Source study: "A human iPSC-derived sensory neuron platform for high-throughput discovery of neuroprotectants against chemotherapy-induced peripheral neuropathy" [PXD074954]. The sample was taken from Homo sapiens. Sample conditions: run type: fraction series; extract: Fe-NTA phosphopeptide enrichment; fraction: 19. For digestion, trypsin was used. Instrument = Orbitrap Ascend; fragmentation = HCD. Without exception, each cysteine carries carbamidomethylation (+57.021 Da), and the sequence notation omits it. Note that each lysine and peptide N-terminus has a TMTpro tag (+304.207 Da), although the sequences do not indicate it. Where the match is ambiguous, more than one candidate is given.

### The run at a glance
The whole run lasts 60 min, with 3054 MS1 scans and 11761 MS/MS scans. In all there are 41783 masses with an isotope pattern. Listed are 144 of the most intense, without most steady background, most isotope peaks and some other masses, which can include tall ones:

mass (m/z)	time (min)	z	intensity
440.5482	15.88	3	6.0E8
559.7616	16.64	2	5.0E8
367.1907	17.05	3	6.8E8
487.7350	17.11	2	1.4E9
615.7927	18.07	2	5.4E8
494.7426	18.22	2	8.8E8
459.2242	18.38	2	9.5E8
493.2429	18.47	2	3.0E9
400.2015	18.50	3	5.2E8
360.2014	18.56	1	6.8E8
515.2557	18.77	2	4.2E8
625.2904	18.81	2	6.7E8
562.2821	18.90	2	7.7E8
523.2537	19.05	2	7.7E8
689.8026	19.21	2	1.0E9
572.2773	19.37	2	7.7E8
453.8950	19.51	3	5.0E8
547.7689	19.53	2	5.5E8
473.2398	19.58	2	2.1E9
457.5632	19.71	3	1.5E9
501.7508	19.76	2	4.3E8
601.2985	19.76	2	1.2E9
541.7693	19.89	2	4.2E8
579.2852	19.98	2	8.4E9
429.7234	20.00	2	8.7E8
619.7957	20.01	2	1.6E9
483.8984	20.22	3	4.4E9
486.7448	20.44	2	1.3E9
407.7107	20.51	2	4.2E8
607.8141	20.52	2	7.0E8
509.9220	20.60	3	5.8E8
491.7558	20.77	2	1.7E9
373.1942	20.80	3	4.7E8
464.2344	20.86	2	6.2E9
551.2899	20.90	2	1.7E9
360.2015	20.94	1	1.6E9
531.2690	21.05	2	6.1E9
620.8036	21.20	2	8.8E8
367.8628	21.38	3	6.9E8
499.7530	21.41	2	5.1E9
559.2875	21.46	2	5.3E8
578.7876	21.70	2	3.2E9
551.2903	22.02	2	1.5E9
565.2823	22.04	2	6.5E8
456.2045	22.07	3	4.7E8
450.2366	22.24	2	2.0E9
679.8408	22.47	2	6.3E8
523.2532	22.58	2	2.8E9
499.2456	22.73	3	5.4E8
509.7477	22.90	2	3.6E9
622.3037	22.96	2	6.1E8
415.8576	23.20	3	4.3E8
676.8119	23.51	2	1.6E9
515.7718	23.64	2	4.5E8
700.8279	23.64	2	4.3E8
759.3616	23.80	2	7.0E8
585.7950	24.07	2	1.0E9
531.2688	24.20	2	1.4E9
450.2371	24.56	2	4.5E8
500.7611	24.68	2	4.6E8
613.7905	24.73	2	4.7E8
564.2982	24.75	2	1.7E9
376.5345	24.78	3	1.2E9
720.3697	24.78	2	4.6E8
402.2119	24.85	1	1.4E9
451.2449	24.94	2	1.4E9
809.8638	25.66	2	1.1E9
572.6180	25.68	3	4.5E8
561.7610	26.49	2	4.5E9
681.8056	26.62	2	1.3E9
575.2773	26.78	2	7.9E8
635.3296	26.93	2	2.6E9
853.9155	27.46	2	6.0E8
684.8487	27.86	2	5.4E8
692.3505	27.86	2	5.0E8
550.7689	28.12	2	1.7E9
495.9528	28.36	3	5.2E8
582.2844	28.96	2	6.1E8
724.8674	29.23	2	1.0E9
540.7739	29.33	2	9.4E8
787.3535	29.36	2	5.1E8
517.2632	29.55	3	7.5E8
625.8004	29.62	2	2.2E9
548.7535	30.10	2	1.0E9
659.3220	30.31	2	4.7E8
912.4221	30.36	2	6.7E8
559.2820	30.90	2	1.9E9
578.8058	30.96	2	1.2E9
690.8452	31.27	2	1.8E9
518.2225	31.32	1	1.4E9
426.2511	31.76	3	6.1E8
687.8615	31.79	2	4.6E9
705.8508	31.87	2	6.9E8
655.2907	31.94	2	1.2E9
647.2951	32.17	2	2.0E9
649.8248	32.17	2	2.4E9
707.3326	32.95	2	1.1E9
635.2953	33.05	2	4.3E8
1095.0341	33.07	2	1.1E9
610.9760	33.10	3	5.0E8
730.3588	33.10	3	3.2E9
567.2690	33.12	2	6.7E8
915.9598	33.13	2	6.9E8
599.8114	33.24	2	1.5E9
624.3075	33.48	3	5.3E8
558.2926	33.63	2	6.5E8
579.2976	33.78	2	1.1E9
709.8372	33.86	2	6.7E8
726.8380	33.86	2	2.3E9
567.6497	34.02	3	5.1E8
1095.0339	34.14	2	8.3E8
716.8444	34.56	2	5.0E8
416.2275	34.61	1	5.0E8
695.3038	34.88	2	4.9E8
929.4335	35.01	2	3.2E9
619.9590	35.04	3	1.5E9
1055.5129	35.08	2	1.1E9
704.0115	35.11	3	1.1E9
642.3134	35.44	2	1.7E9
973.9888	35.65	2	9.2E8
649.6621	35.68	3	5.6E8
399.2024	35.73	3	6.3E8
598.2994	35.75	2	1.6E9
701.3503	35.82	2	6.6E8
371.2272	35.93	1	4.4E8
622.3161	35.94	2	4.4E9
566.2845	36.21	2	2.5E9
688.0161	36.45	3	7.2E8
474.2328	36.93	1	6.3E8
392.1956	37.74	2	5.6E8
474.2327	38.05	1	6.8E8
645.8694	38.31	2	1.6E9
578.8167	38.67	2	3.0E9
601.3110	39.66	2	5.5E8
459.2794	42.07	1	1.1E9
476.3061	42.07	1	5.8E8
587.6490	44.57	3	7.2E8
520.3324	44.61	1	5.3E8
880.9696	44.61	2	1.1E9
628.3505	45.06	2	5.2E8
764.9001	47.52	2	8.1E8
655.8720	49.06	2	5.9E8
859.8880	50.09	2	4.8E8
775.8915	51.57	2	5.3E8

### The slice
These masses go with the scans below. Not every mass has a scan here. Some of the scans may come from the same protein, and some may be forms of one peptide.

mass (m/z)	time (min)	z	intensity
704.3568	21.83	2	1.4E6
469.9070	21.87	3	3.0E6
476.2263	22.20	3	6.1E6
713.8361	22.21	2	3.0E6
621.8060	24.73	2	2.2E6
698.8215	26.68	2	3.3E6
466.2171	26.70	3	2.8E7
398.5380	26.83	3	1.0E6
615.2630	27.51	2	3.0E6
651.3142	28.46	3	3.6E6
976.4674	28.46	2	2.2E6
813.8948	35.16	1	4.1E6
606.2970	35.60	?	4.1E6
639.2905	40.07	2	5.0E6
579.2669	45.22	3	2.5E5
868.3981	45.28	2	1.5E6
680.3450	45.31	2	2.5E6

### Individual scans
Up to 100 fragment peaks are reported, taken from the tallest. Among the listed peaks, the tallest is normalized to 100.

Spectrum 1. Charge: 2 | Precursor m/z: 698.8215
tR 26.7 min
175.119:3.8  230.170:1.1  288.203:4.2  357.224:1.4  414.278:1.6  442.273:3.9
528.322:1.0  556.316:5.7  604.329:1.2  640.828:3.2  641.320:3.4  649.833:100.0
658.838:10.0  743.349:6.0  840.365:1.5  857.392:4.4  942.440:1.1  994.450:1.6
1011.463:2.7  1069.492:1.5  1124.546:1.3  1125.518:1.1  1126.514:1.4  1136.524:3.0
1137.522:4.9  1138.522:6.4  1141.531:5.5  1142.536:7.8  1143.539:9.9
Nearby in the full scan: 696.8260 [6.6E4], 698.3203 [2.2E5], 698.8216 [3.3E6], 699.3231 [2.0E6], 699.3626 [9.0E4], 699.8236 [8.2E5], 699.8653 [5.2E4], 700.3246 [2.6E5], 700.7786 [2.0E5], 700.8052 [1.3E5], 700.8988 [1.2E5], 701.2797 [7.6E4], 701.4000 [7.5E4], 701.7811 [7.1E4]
Possible peptides: {"HNPCES(ph)LR": "99%"}
From: Acid-sensing ion channel 1 (ASIC1, P78348)
Marked peaks: 175.119 is y1+, 288.203 is y2+, 357.224 is y3-H3PO4+, 414.278 is a1+, 442.273 is b1+, 528.322 is a2+, 556.316 is b2+, 649.833 is parent-H3PO4++, 743.349 is y6-H3PO4+, 857.392 is y7-H3PO4+, 942.440 is b5+, 1011.463 is b6-H3PO4+, 1124.546 is b7-H3PO4+

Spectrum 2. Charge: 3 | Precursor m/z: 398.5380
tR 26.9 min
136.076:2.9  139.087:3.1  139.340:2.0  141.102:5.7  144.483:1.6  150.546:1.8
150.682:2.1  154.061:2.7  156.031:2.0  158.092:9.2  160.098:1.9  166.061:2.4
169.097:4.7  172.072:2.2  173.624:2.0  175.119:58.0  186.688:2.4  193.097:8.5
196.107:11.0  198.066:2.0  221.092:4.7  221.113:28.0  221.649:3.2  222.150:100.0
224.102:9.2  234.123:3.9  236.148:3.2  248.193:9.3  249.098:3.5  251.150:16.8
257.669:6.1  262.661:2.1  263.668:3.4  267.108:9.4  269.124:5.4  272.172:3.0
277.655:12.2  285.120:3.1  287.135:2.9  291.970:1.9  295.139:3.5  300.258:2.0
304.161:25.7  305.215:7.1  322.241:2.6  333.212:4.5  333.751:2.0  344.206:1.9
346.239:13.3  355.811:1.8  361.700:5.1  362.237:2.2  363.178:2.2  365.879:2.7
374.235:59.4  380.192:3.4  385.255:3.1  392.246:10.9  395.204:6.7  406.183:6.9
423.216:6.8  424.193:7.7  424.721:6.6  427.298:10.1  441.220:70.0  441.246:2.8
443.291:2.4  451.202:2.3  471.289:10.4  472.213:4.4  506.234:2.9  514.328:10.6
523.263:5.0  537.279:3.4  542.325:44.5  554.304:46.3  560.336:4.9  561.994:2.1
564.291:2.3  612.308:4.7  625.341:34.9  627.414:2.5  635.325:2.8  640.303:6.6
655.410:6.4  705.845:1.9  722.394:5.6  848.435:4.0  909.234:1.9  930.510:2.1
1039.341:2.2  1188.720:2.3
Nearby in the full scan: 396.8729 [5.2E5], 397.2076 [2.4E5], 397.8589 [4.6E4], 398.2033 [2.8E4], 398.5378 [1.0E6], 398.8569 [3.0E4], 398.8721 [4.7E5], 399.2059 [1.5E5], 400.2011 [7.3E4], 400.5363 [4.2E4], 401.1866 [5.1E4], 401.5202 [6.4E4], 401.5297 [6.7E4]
Possible peptides: {"S(ph)PALHER": "99%"}
From: Ankyrin repeat domain-containing protein 12 (ANKRD12, Q6UB98)
Marked peaks: 141.102 is PA-CO internal, 158.092 is y1-NH3+, 169.097 is PA internal, 175.119 is y1+, 221.113 is y3++, 249.098 is HE-H2O internal, 251.150 is LH internal, 267.108 is HE internal, 277.655 is y4++, 287.135 is y2-NH3+, 304.161 is y2+, 305.215 is tag ion, 361.700 is y6++, 365.879 is parent-H3PO4+++, 380.192 is LHE internal, 424.193 is y3-NH3+, 441.220 is y3+, 471.289 is b2-H3PO4+, 472.213 is b1+, 537.279 is y4-NH3+, 542.325 is b3-H3PO4+, 554.304 is y4+, 612.308 is a3+, 625.341 is y5+, 640.303 is b3+, 655.410 is b4-H3PO4+, 722.394 is y6+

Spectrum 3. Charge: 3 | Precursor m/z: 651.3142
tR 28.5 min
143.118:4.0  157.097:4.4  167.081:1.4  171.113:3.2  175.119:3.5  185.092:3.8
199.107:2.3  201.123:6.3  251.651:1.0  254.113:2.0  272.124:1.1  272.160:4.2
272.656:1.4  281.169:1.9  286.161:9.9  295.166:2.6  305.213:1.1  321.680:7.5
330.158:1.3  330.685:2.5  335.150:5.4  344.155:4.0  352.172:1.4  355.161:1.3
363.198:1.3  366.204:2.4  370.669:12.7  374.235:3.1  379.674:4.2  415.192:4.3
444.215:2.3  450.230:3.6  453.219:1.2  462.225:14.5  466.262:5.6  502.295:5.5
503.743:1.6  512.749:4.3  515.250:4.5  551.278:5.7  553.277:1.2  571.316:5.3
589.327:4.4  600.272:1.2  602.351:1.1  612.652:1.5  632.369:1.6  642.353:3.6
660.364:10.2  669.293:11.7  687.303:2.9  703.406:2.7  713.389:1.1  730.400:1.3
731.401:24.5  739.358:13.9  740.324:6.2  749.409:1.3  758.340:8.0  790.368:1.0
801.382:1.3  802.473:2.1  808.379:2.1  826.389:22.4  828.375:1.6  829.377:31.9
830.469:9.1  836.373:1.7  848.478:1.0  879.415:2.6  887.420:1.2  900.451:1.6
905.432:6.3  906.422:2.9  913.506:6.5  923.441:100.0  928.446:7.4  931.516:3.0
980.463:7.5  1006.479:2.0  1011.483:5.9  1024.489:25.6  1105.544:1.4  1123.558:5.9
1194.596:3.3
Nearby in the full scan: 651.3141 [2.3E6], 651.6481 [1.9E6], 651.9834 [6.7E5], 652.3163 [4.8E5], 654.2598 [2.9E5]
Possible peptides: {"S(ph)QSAAVTPSSTTSSTR": "99%"}
From: Proteasomal ubiquitin receptor ADRM1 (ADRM1, Q16186)
Marked peaks: 143.118 is AV-CO internal, 157.097 is PS-CO internal, 167.081 is PS-H2O internal, 171.113 is AV internal, 175.119 is y1+, 185.092 is PS internal, 199.107 is TP internal, 201.123 is VT internal, 254.113 is PSS-H2O internal, 272.124 is PSS internal, 272.160 is AVT internal, 305.213 is tag ion, 363.198 is y3+, 444.215 is a1+, 450.230 is y4+, 453.219 is y9-H2O++, 462.225 is y9++, 502.295 is b2-H3PO4+, 503.743 is y10-H2O++, 512.749 is y10++, 551.278 is y5+, 553.277 is y11-H2O++, 589.327 is b3-H3PO4+, 600.272 is b2+, 660.364 is b4-H3PO4+, 669.293 is b3-H2O+, 687.303 is b3+, 731.401 is b5-H3PO4+, 739.358 is y7+, 740.324 is b4-H2O+, 758.340 is b4+, 801.382 is a5+, 808.379 is y8-H2O+, 826.389 is y8+, 829.377 is b5+, 830.469 is b6-H3PO4+, 900.451 is a6+, 905.432 is y9-H2O+, 906.422 is y9-NH3+, 923.441 is y9+, 928.446 is b6+, 931.516 is b7-H3PO4+, 1006.479 is y10-H2O+, 1011.483 is b7-H2O+, 1024.489 is y10+, 1105.544 is y11-H2O+, 1123.558 is y11+, 1194.596 is y12+

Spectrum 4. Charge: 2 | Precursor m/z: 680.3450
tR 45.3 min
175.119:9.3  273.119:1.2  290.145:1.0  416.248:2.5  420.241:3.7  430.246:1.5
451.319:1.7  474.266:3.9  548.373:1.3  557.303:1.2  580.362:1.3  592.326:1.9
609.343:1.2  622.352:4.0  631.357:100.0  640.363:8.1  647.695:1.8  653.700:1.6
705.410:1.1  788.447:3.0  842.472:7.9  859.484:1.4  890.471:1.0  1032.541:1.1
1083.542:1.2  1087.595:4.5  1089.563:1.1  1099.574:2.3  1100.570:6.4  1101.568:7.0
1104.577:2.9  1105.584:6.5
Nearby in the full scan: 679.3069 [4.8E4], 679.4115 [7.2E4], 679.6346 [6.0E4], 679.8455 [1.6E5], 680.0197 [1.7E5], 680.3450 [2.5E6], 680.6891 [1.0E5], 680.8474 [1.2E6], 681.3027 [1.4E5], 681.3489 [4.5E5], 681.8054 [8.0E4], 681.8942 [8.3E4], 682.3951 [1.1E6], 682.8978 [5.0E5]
Possible peptides: {"DATLT(ph)ALDR": "99%"}
From: Trifunctional enzyme subunit alpha, mitochondrial (HADHA, P40939)
Marked peaks: 175.119 is y1+, 273.119 is y2-NH3+, 290.145 is y2+, 420.241 is b1+, 474.266 is y4+, 557.303 is y5-H3PO4+, 592.326 is b3+, 631.357 is parent-H3PO4++, 705.410 is b4+, 788.447 is b5-H3PO4+, 842.472 is y8-H3PO4+, 859.484 is b6-H3PO4+, 1087.595 is b8-H3PO4+

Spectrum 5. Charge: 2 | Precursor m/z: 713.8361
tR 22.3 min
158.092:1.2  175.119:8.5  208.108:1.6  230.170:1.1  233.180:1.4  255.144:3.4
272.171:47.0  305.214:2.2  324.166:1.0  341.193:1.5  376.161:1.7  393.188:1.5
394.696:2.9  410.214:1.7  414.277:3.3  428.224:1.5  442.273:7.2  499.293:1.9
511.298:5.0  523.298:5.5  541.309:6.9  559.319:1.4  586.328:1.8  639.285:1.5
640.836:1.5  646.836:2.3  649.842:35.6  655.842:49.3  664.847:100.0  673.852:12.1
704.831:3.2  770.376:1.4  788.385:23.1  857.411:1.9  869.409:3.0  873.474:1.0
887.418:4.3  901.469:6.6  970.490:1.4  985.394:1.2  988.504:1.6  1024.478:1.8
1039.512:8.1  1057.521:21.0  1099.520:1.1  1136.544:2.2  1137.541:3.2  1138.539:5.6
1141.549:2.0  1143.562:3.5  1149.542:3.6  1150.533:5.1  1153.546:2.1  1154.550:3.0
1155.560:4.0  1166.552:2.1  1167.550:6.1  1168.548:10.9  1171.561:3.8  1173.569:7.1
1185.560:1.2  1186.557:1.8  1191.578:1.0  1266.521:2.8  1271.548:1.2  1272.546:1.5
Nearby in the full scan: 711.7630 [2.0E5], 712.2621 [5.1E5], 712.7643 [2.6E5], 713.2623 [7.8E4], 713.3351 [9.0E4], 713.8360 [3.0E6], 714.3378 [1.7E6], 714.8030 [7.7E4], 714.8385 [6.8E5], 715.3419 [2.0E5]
Possible peptides: {"HGSSDISS(ph)PR": "99%"}
From: BUD13 homolog (BUD13, Q9BRD0)
Marked peaks: 158.092 is y1-NH3+, 175.119 is y1+, 255.144 is y2-NH3+, 272.171 is y2+, 305.214 is tag ion, 341.193 is y3-H3PO4+, 394.696 is b5++, 414.277 is a1+, 428.224 is y4-H3PO4+, 442.273 is b1+, 499.293 is b2+, 541.309 is y5-H3PO4+, 586.328 is b3+, 639.285 is y5+, 664.847 is parent-H3PO4++, 704.831 is parent-H2O++, 770.376 is b5-H2O+, 788.385 is b5+, 873.474 is a6+, 887.418 is y9-H3PO4+, 901.469 is b6+, 970.490 is b7-H2O+, 985.394 is y9+, 988.504 is b7+, 1057.521 is b8-H3PO4+

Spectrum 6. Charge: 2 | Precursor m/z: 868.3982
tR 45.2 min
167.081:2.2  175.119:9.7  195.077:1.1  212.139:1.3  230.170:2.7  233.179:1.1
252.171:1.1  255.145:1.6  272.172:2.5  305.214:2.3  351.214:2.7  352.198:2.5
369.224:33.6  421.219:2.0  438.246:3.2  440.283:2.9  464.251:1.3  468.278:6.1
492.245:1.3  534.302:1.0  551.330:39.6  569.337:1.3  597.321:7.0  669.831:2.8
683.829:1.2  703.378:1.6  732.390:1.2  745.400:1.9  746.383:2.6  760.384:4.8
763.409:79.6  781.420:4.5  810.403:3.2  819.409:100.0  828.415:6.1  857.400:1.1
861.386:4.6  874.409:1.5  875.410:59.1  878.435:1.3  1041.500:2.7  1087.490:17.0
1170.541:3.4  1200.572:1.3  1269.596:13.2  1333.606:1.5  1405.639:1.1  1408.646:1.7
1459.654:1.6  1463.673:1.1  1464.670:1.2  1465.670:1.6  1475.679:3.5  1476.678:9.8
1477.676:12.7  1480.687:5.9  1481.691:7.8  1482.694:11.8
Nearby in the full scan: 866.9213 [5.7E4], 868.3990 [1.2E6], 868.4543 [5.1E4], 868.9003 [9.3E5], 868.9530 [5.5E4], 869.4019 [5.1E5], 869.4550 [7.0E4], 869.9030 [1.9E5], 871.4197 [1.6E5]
Possible peptides: {"YEYDPDIS(ph)PPR": "99%"}
From: BUD13 homolog (BUD13, Q9BRD0)
Marked peaks: 175.119 is y1+, 255.145 is y2-NH3+, 272.172 is y2+, 305.214 is tag ion, 351.214 is y3-H2O+, 352.198 is y3-NH3+, 369.224 is y3+, 438.246 is y4-H3PO4+, 440.283 is a1+, 468.278 is b1+, 551.330 is y5-H3PO4+, 597.321 is b2+, 732.390 is a3+, 760.384 is b3+, 763.409 is y7-H3PO4+, 819.409 is parent-H3PO4++, 857.400 is b4-H2O+, 861.386 is y7+, 875.410 is b4+, 878.435 is y8-H3PO4+, 1041.500 is y9-H3PO4+, 1087.490 is b6+, 1170.541 is y10-H3PO4+, 1200.572 is b7+, 1269.596 is b8-H3PO4+

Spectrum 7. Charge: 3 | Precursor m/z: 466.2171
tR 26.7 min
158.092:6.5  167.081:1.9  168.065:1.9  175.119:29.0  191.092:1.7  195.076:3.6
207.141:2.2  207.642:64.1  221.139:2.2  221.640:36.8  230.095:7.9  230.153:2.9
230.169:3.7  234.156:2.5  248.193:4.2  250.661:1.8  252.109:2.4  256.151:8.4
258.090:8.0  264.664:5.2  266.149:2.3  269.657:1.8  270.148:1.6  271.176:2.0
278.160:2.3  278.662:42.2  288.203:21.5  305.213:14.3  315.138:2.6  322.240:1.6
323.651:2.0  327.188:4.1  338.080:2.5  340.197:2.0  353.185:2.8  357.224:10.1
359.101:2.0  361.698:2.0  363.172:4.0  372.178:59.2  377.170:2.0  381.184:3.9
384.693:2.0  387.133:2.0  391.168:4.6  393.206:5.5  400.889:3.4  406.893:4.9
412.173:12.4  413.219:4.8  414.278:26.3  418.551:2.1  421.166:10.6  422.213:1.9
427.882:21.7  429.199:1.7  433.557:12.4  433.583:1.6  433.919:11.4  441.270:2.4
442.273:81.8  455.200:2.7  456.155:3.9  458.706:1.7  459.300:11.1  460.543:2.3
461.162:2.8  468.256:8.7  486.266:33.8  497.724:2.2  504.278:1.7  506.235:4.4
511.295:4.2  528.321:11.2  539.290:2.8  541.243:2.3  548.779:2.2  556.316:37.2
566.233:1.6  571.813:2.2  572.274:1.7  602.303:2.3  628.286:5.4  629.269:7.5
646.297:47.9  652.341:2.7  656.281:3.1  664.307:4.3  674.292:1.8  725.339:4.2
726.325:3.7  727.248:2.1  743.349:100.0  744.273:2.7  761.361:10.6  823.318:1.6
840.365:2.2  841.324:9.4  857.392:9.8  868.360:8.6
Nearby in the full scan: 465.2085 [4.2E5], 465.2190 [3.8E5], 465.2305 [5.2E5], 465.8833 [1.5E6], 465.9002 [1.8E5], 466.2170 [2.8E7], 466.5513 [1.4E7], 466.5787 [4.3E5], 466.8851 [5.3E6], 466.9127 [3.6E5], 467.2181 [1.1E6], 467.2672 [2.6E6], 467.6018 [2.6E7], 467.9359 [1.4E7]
The same neutral mass as scan 1, at another charge and at about the same time. Recurring here: that scan's b1+, b2+, y1+ and y2+.
Possible peptides: {"HNPCES(ph)LR": "99%"}
From: Acid-sensing ion channel 1 (ASIC1, P78348)
Marked peaks: 158.092 is y1-NH3+, 175.119 is y1+, 221.640 is b1++, 230.095 is PC-CO internal, 258.090 is PC internal, 269.657 is b2-H2O++, 270.148 is b2-NH3++, 271.176 is y2-NH3+, 278.662 is b2++, 288.203 is y2+, 305.213 is tag ion, 323.651 is y5-H3PO4++, 327.188 is b3++, 357.224 is y3-H3PO4+, 372.178 is y6-H3PO4++, 387.133 is PCE internal, 414.278 is a1+, 421.166 is y6++, 429.199 is y7-H3PO4++, 433.557 is parent-H3PO4+++, 442.273 is b1+, 455.200 is y3+, 460.543 is parent-NH3+++, 486.266 is y4-H3PO4+, 506.235 is b6-H3PO4++, 528.321 is a2+, 539.290 is b2-NH3+, 556.316 is b2+, 566.233 is y4-H2O+, 646.297 is y5-H3PO4+, 727.248 is y5-NH3+, 743.349 is y6-H3PO4+, 744.273 is y5+, 823.318 is y6-H2O+, 841.324 is y6+, 857.392 is y7-H3PO4+

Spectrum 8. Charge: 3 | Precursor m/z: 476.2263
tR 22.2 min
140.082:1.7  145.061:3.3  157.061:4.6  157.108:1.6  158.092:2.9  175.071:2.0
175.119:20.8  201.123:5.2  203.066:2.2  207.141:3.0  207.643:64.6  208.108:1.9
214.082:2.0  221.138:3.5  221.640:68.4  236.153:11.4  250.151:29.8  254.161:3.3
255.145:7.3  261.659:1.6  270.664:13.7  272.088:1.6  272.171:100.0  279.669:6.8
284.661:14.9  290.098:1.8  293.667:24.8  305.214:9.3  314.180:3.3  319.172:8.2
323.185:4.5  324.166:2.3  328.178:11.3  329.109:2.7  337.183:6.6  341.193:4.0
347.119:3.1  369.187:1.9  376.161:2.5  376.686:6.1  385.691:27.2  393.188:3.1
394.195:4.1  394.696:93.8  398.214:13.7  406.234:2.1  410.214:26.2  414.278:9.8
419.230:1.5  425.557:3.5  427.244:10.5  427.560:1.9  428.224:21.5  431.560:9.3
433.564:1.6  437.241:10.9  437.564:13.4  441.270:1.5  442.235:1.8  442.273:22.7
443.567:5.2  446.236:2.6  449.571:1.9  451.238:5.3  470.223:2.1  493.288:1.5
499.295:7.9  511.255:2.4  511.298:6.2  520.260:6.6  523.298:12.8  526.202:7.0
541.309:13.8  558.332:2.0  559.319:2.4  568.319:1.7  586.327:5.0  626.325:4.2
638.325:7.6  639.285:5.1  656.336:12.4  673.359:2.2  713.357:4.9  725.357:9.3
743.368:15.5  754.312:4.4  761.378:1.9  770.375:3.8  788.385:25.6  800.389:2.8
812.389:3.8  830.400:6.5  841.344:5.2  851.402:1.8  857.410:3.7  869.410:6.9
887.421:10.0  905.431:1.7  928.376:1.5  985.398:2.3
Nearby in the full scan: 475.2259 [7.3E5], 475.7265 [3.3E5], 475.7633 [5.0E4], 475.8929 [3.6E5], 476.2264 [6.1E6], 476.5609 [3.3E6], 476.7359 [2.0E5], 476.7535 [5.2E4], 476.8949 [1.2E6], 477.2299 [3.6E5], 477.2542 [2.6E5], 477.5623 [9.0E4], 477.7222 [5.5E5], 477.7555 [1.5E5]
Same neutral mass as scan 5, at another charge and at about the same time. The peaks in common include that scan's b2+, b3+, b5+, b5++, y1+, y2+, y5+ and y9+.
Possible peptides: {"HGSSDISS(ph)PR": "98%"}
From: BUD13 homolog (BUD13, Q9BRD0)
Marked peaks: 145.061 is GS internal, 157.061 is SS-H2O internal, 157.108 is y1-H2O+, 158.092 is y1-NH3+, 175.071 is SS internal, 175.119 is y1+, 201.123 is IS internal, 203.066 is SD internal, 221.640 is b1++, 250.151 is b2++, 254.161 is y2-H2O+, 255.145 is y2-NH3+, 272.088 is SSD-H2O internal, 272.171 is y2+, 284.661 is b3-H2O++, 290.098 is SSD internal, 293.667 is b3++, 305.214 is tag ion, 328.178 is b4-H2O++, 337.183 is b4++, 341.193 is y3-H3PO4+, 347.119 is GSSD internal, 385.691 is b5-H2O++, 394.696 is b5++, 414.278 is a1+, 428.224 is y4-H3PO4+, 442.235 is b6-H2O++, 442.273 is b1+, 443.567 is parent-H3PO4+++, 451.238 is b6++, 470.223 is parent-H2O+++, 499.295 is b2+, 526.202 is y4+, 541.309 is y5-H3PO4+, 558.332 is a3+, 568.319 is b3-H2O+, 586.327 is b3+, 639.285 is y5+, 656.336 is y6-H3PO4+, 673.359 is b4+, 743.368 is y7-H3PO4+, 754.312 is y6+, 770.375 is b5-H2O+, 788.385 is b5+, 830.400 is y8-H3PO4+, 841.344 is y7+, 887.421 is y9-H3PO4+, 928.376 is y8+, 985.398 is y9+

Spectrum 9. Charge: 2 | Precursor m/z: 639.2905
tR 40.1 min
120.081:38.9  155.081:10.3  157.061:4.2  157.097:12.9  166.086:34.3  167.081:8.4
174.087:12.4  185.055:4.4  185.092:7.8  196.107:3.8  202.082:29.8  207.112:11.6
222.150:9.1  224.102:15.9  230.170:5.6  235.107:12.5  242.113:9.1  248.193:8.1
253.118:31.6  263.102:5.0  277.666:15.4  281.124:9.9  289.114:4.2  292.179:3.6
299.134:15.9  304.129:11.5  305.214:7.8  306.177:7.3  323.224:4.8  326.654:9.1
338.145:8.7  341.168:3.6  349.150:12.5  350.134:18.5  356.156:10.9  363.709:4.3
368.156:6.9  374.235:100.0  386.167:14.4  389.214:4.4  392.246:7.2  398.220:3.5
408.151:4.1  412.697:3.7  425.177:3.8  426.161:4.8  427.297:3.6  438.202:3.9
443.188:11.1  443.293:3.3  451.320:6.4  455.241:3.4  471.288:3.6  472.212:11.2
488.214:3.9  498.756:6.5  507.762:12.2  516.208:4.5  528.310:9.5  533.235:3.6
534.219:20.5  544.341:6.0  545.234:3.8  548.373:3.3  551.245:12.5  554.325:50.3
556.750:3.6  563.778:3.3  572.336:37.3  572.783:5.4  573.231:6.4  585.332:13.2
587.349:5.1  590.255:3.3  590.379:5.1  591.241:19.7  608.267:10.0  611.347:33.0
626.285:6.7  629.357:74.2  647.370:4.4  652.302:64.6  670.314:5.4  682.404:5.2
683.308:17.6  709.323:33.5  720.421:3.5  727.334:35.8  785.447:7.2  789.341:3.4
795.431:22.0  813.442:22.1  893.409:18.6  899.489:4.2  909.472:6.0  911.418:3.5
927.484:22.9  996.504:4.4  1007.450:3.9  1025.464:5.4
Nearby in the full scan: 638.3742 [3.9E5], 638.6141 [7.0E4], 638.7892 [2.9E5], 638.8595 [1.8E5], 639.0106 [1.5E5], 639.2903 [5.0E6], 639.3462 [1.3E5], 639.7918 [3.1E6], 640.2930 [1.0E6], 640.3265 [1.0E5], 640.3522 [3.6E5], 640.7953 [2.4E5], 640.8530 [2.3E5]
Possible peptides: {"S(ph)PTGPSNSF": "98%"}
From: Splicing factor 45 (RBM17, Q96I25)
Marked peaks: 120.081 is imm F, 155.081 is GP internal, 157.097 is PS-CO internal, 166.086 is y1+, 167.081 is PS-H2O internal, 174.087 is SN-CO internal, 185.092 is PS internal, 202.082 is SN internal, 224.102 is GPS-H2O internal, 235.107 is y2-H2O+, 242.113 is GPS internal, 253.118 is y2+, 281.124 is PSN-H2O internal, 289.114 is SNS internal, 299.134 is PSN internal, 305.214 is tag ion, 349.150 is y3-H2O+, 350.134 is y3-NH3+, 356.156 is GPSN internal, 386.167 is PSNS internal, 471.288 is b2-H3PO4+, 472.212 is b1+, 533.235 is y5-H2O+, 534.219 is y5-NH3+, 551.245 is y5+, 572.336 is b3-H3PO4+, 590.255 is y6-H2O+, 591.241 is y6-NH3+, 608.267 is y6+, 629.357 is b4-H3PO4+, 652.302 is b3-H2O+, 670.314 is b3+, 727.334 is b4+, 789.341 is y8-NH3+, 813.442 is b6-H3PO4+, 893.409 is b6-H2O+, 911.418 is b6+, 927.484 is b7-H3PO4+, 1007.450 is b7-H2O+, 1025.464 is b7+

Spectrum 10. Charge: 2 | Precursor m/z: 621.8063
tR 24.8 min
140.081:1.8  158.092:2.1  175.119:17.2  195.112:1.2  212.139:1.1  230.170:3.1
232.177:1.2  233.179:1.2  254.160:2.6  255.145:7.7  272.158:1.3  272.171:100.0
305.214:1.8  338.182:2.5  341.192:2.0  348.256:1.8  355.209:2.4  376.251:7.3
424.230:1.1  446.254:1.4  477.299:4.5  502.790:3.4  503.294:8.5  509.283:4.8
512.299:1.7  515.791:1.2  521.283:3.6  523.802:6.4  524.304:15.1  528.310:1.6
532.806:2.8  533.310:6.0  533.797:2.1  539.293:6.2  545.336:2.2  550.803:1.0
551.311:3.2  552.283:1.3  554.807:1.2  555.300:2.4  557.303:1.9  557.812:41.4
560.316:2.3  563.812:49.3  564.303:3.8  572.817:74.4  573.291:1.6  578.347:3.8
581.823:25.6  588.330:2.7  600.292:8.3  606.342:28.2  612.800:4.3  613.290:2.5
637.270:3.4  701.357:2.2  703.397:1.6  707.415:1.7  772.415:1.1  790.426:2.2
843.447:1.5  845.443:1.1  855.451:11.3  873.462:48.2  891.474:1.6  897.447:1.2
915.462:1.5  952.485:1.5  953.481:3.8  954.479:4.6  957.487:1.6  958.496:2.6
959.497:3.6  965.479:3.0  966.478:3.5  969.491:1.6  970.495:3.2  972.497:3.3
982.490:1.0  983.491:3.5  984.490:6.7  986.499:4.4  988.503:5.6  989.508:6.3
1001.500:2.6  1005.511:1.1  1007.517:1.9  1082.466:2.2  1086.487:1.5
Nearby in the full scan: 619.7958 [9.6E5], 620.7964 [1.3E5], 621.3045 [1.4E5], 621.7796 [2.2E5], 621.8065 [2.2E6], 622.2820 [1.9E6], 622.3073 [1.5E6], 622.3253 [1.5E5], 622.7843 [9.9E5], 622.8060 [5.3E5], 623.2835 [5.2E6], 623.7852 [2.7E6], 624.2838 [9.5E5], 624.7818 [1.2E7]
Possible peptides: {"ATEPST(ph)PR": "98%"}
From: Microtubule organization protein AKNA (AKNA, Q7Z591)
Marked peaks: 158.092 is y1-NH3+, 175.119 is y1+, 254.160 is y2-H2O+, 255.145 is y2-NH3+, 272.171 is y2+, 305.214 is tag ion, 348.256 is a1+, 355.209 is y3-H3PO4+, 376.251 is b1+, 477.299 is b2+, 539.293 is y5-H3PO4+, 572.817 is parent-H3PO4++, 578.347 is a3+, 588.330 is b3-H2O+, 606.342 is b3+, 612.800 is parent-H2O++, 613.290 is parent-NH3++, 637.270 is y5+, 703.397 is b4+, 772.415 is b5-H2O+, 790.426 is b5+, 873.462 is b6-H3PO4+

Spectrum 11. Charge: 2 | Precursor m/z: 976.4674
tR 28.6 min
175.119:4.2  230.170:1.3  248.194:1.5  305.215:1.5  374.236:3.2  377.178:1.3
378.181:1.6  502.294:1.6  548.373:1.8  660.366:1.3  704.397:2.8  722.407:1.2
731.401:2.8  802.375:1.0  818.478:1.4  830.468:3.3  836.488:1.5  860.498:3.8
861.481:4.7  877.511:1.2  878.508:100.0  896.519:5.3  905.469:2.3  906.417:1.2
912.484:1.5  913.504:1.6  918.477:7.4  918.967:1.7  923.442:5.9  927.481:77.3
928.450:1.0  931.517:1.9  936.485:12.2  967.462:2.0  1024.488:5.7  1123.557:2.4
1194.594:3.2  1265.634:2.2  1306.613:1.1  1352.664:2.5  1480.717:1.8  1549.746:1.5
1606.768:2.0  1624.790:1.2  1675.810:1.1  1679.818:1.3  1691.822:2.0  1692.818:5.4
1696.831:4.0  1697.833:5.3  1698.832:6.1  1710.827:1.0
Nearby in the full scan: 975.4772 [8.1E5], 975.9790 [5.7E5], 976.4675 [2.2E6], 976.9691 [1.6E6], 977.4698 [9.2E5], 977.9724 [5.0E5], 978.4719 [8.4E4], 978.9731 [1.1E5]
The same neutral mass as scan 3, at another charge and at about the same time. The peaks in common include scan 3's b6+, y1+, y9+, y10+, y11+ and y12+.
Possible peptides: {"S(ph)QSAAVTPSSTTSSTR": "99%"}
From: Proteasomal ubiquitin receptor ADRM1 (ADRM1, Q16186)
Marked peaks: 175.119 is y1+, 305.215 is tag ion, 502.294 is b2-H3PO4+, 660.366 is b4-H3PO4+, 731.401 is b5-H3PO4+, 830.468 is b6-H3PO4+, 906.417 is y9-NH3+, 923.442 is y9+, 927.481 is parent-H3PO4++, 928.450 is b6+, 931.517 is b7-H3PO4+, 967.462 is parent-H2O++, 1024.488 is y10+, 1123.557 is y11+, 1194.594 is y12+, 1265.634 is y13+, 1352.664 is y14+, 1480.717 is y15+

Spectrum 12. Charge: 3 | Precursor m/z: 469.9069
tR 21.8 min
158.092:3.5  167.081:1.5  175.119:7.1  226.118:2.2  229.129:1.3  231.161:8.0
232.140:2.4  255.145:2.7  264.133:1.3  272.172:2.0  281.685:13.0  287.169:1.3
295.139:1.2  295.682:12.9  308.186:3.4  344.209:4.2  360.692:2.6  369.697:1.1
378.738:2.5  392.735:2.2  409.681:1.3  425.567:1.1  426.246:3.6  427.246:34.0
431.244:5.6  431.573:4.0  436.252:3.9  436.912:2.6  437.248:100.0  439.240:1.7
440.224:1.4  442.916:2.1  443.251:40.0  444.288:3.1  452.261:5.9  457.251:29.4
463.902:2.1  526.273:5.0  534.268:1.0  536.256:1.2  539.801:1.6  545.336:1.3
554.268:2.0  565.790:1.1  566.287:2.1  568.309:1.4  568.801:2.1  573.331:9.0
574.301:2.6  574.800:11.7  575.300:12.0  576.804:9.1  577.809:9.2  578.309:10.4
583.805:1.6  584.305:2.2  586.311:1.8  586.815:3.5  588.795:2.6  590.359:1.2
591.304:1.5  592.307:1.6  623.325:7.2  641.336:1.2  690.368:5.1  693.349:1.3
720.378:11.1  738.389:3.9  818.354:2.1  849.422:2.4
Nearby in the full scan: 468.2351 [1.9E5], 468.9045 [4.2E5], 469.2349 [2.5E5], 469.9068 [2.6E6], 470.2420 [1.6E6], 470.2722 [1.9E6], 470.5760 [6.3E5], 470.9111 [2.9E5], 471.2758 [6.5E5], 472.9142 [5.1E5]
Possible peptides: {"REPPS(ph)PQGR": "99%"}
From: MAP kinase-activating death domain protein (MADD, Q8WXG6)
Marked peaks: 158.092 is y1-NH3+, 175.119 is y1+, 226.118 is PQ internal, 229.129 is y4++, 231.161 is b1++, 232.140 is y2+, 287.169 is b2-NH3++, 295.682 is b2++, 344.209 is b3++, 360.692 is y7-H3PO4++, 392.735 is b4++, 409.681 is y7++, 427.246 is b5-H3PO4++, 437.248 is parent-H3PO4+++, 439.240 is y4-H2O+, 440.224 is y4-NH3+, 457.251 is y4+, 463.902 is parent-H2O+++, 526.273 is y5-H3PO4+, 539.801 is b7-H3PO4++, 568.309 is b8-H3PO4++, 573.331 is b2-NH3+, 588.795 is b7++, 590.359 is b2+, 623.325 is y6-H3PO4+, 720.378 is y7-H3PO4+, 818.354 is y7+, 849.422 is y8-H3PO4+

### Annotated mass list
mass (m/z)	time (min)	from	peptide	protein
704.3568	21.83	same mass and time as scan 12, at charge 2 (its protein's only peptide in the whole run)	REPPS(ph)PQGR	MADD (rests on one peptide)
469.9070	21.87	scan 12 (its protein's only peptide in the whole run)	REPPS(ph)PQGR	MADD (rests on one peptide)
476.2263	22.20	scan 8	HGSSDISS(ph)PR	BUD13
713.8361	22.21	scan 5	HGSSDISS(ph)PR	BUD13
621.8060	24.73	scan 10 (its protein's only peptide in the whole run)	ATEPST(ph)PR	AKNA (rests on one peptide)
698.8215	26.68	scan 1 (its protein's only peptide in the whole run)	HNPCES(ph)LR	ASIC1 (rests on one peptide)
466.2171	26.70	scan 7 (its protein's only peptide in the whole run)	HNPCES(ph)LR	ASIC1 (rests on one peptide)
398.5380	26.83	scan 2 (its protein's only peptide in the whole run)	S(ph)PALHER	ANKRD12 (rests on one peptide)
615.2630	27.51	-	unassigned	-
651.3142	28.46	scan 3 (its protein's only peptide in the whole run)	S(ph)QSAAVTPSSTTSSTR	ADRM1 (rests on one peptide)
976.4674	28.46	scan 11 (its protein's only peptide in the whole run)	S(ph)QSAAVTPSSTTSSTR	ADRM1 (rests on one peptide)
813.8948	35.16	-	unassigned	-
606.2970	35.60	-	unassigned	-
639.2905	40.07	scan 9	S(ph)PTGPSNSF	RBM17
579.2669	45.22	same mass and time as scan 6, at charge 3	YEYDPDIS(ph)PPR	BUD13
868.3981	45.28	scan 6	YEYDPDIS(ph)PPR	BUD13
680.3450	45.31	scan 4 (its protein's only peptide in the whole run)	DATLT(ph)ALDR	HADHA (rests on one peptide)

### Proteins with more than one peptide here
- Scans 5, 6 and 8: 2 peptides of BUD13 homolog (BUD13, Q9BRD0). These scans cover residues 233-242 and 318-328 of its 619 residues.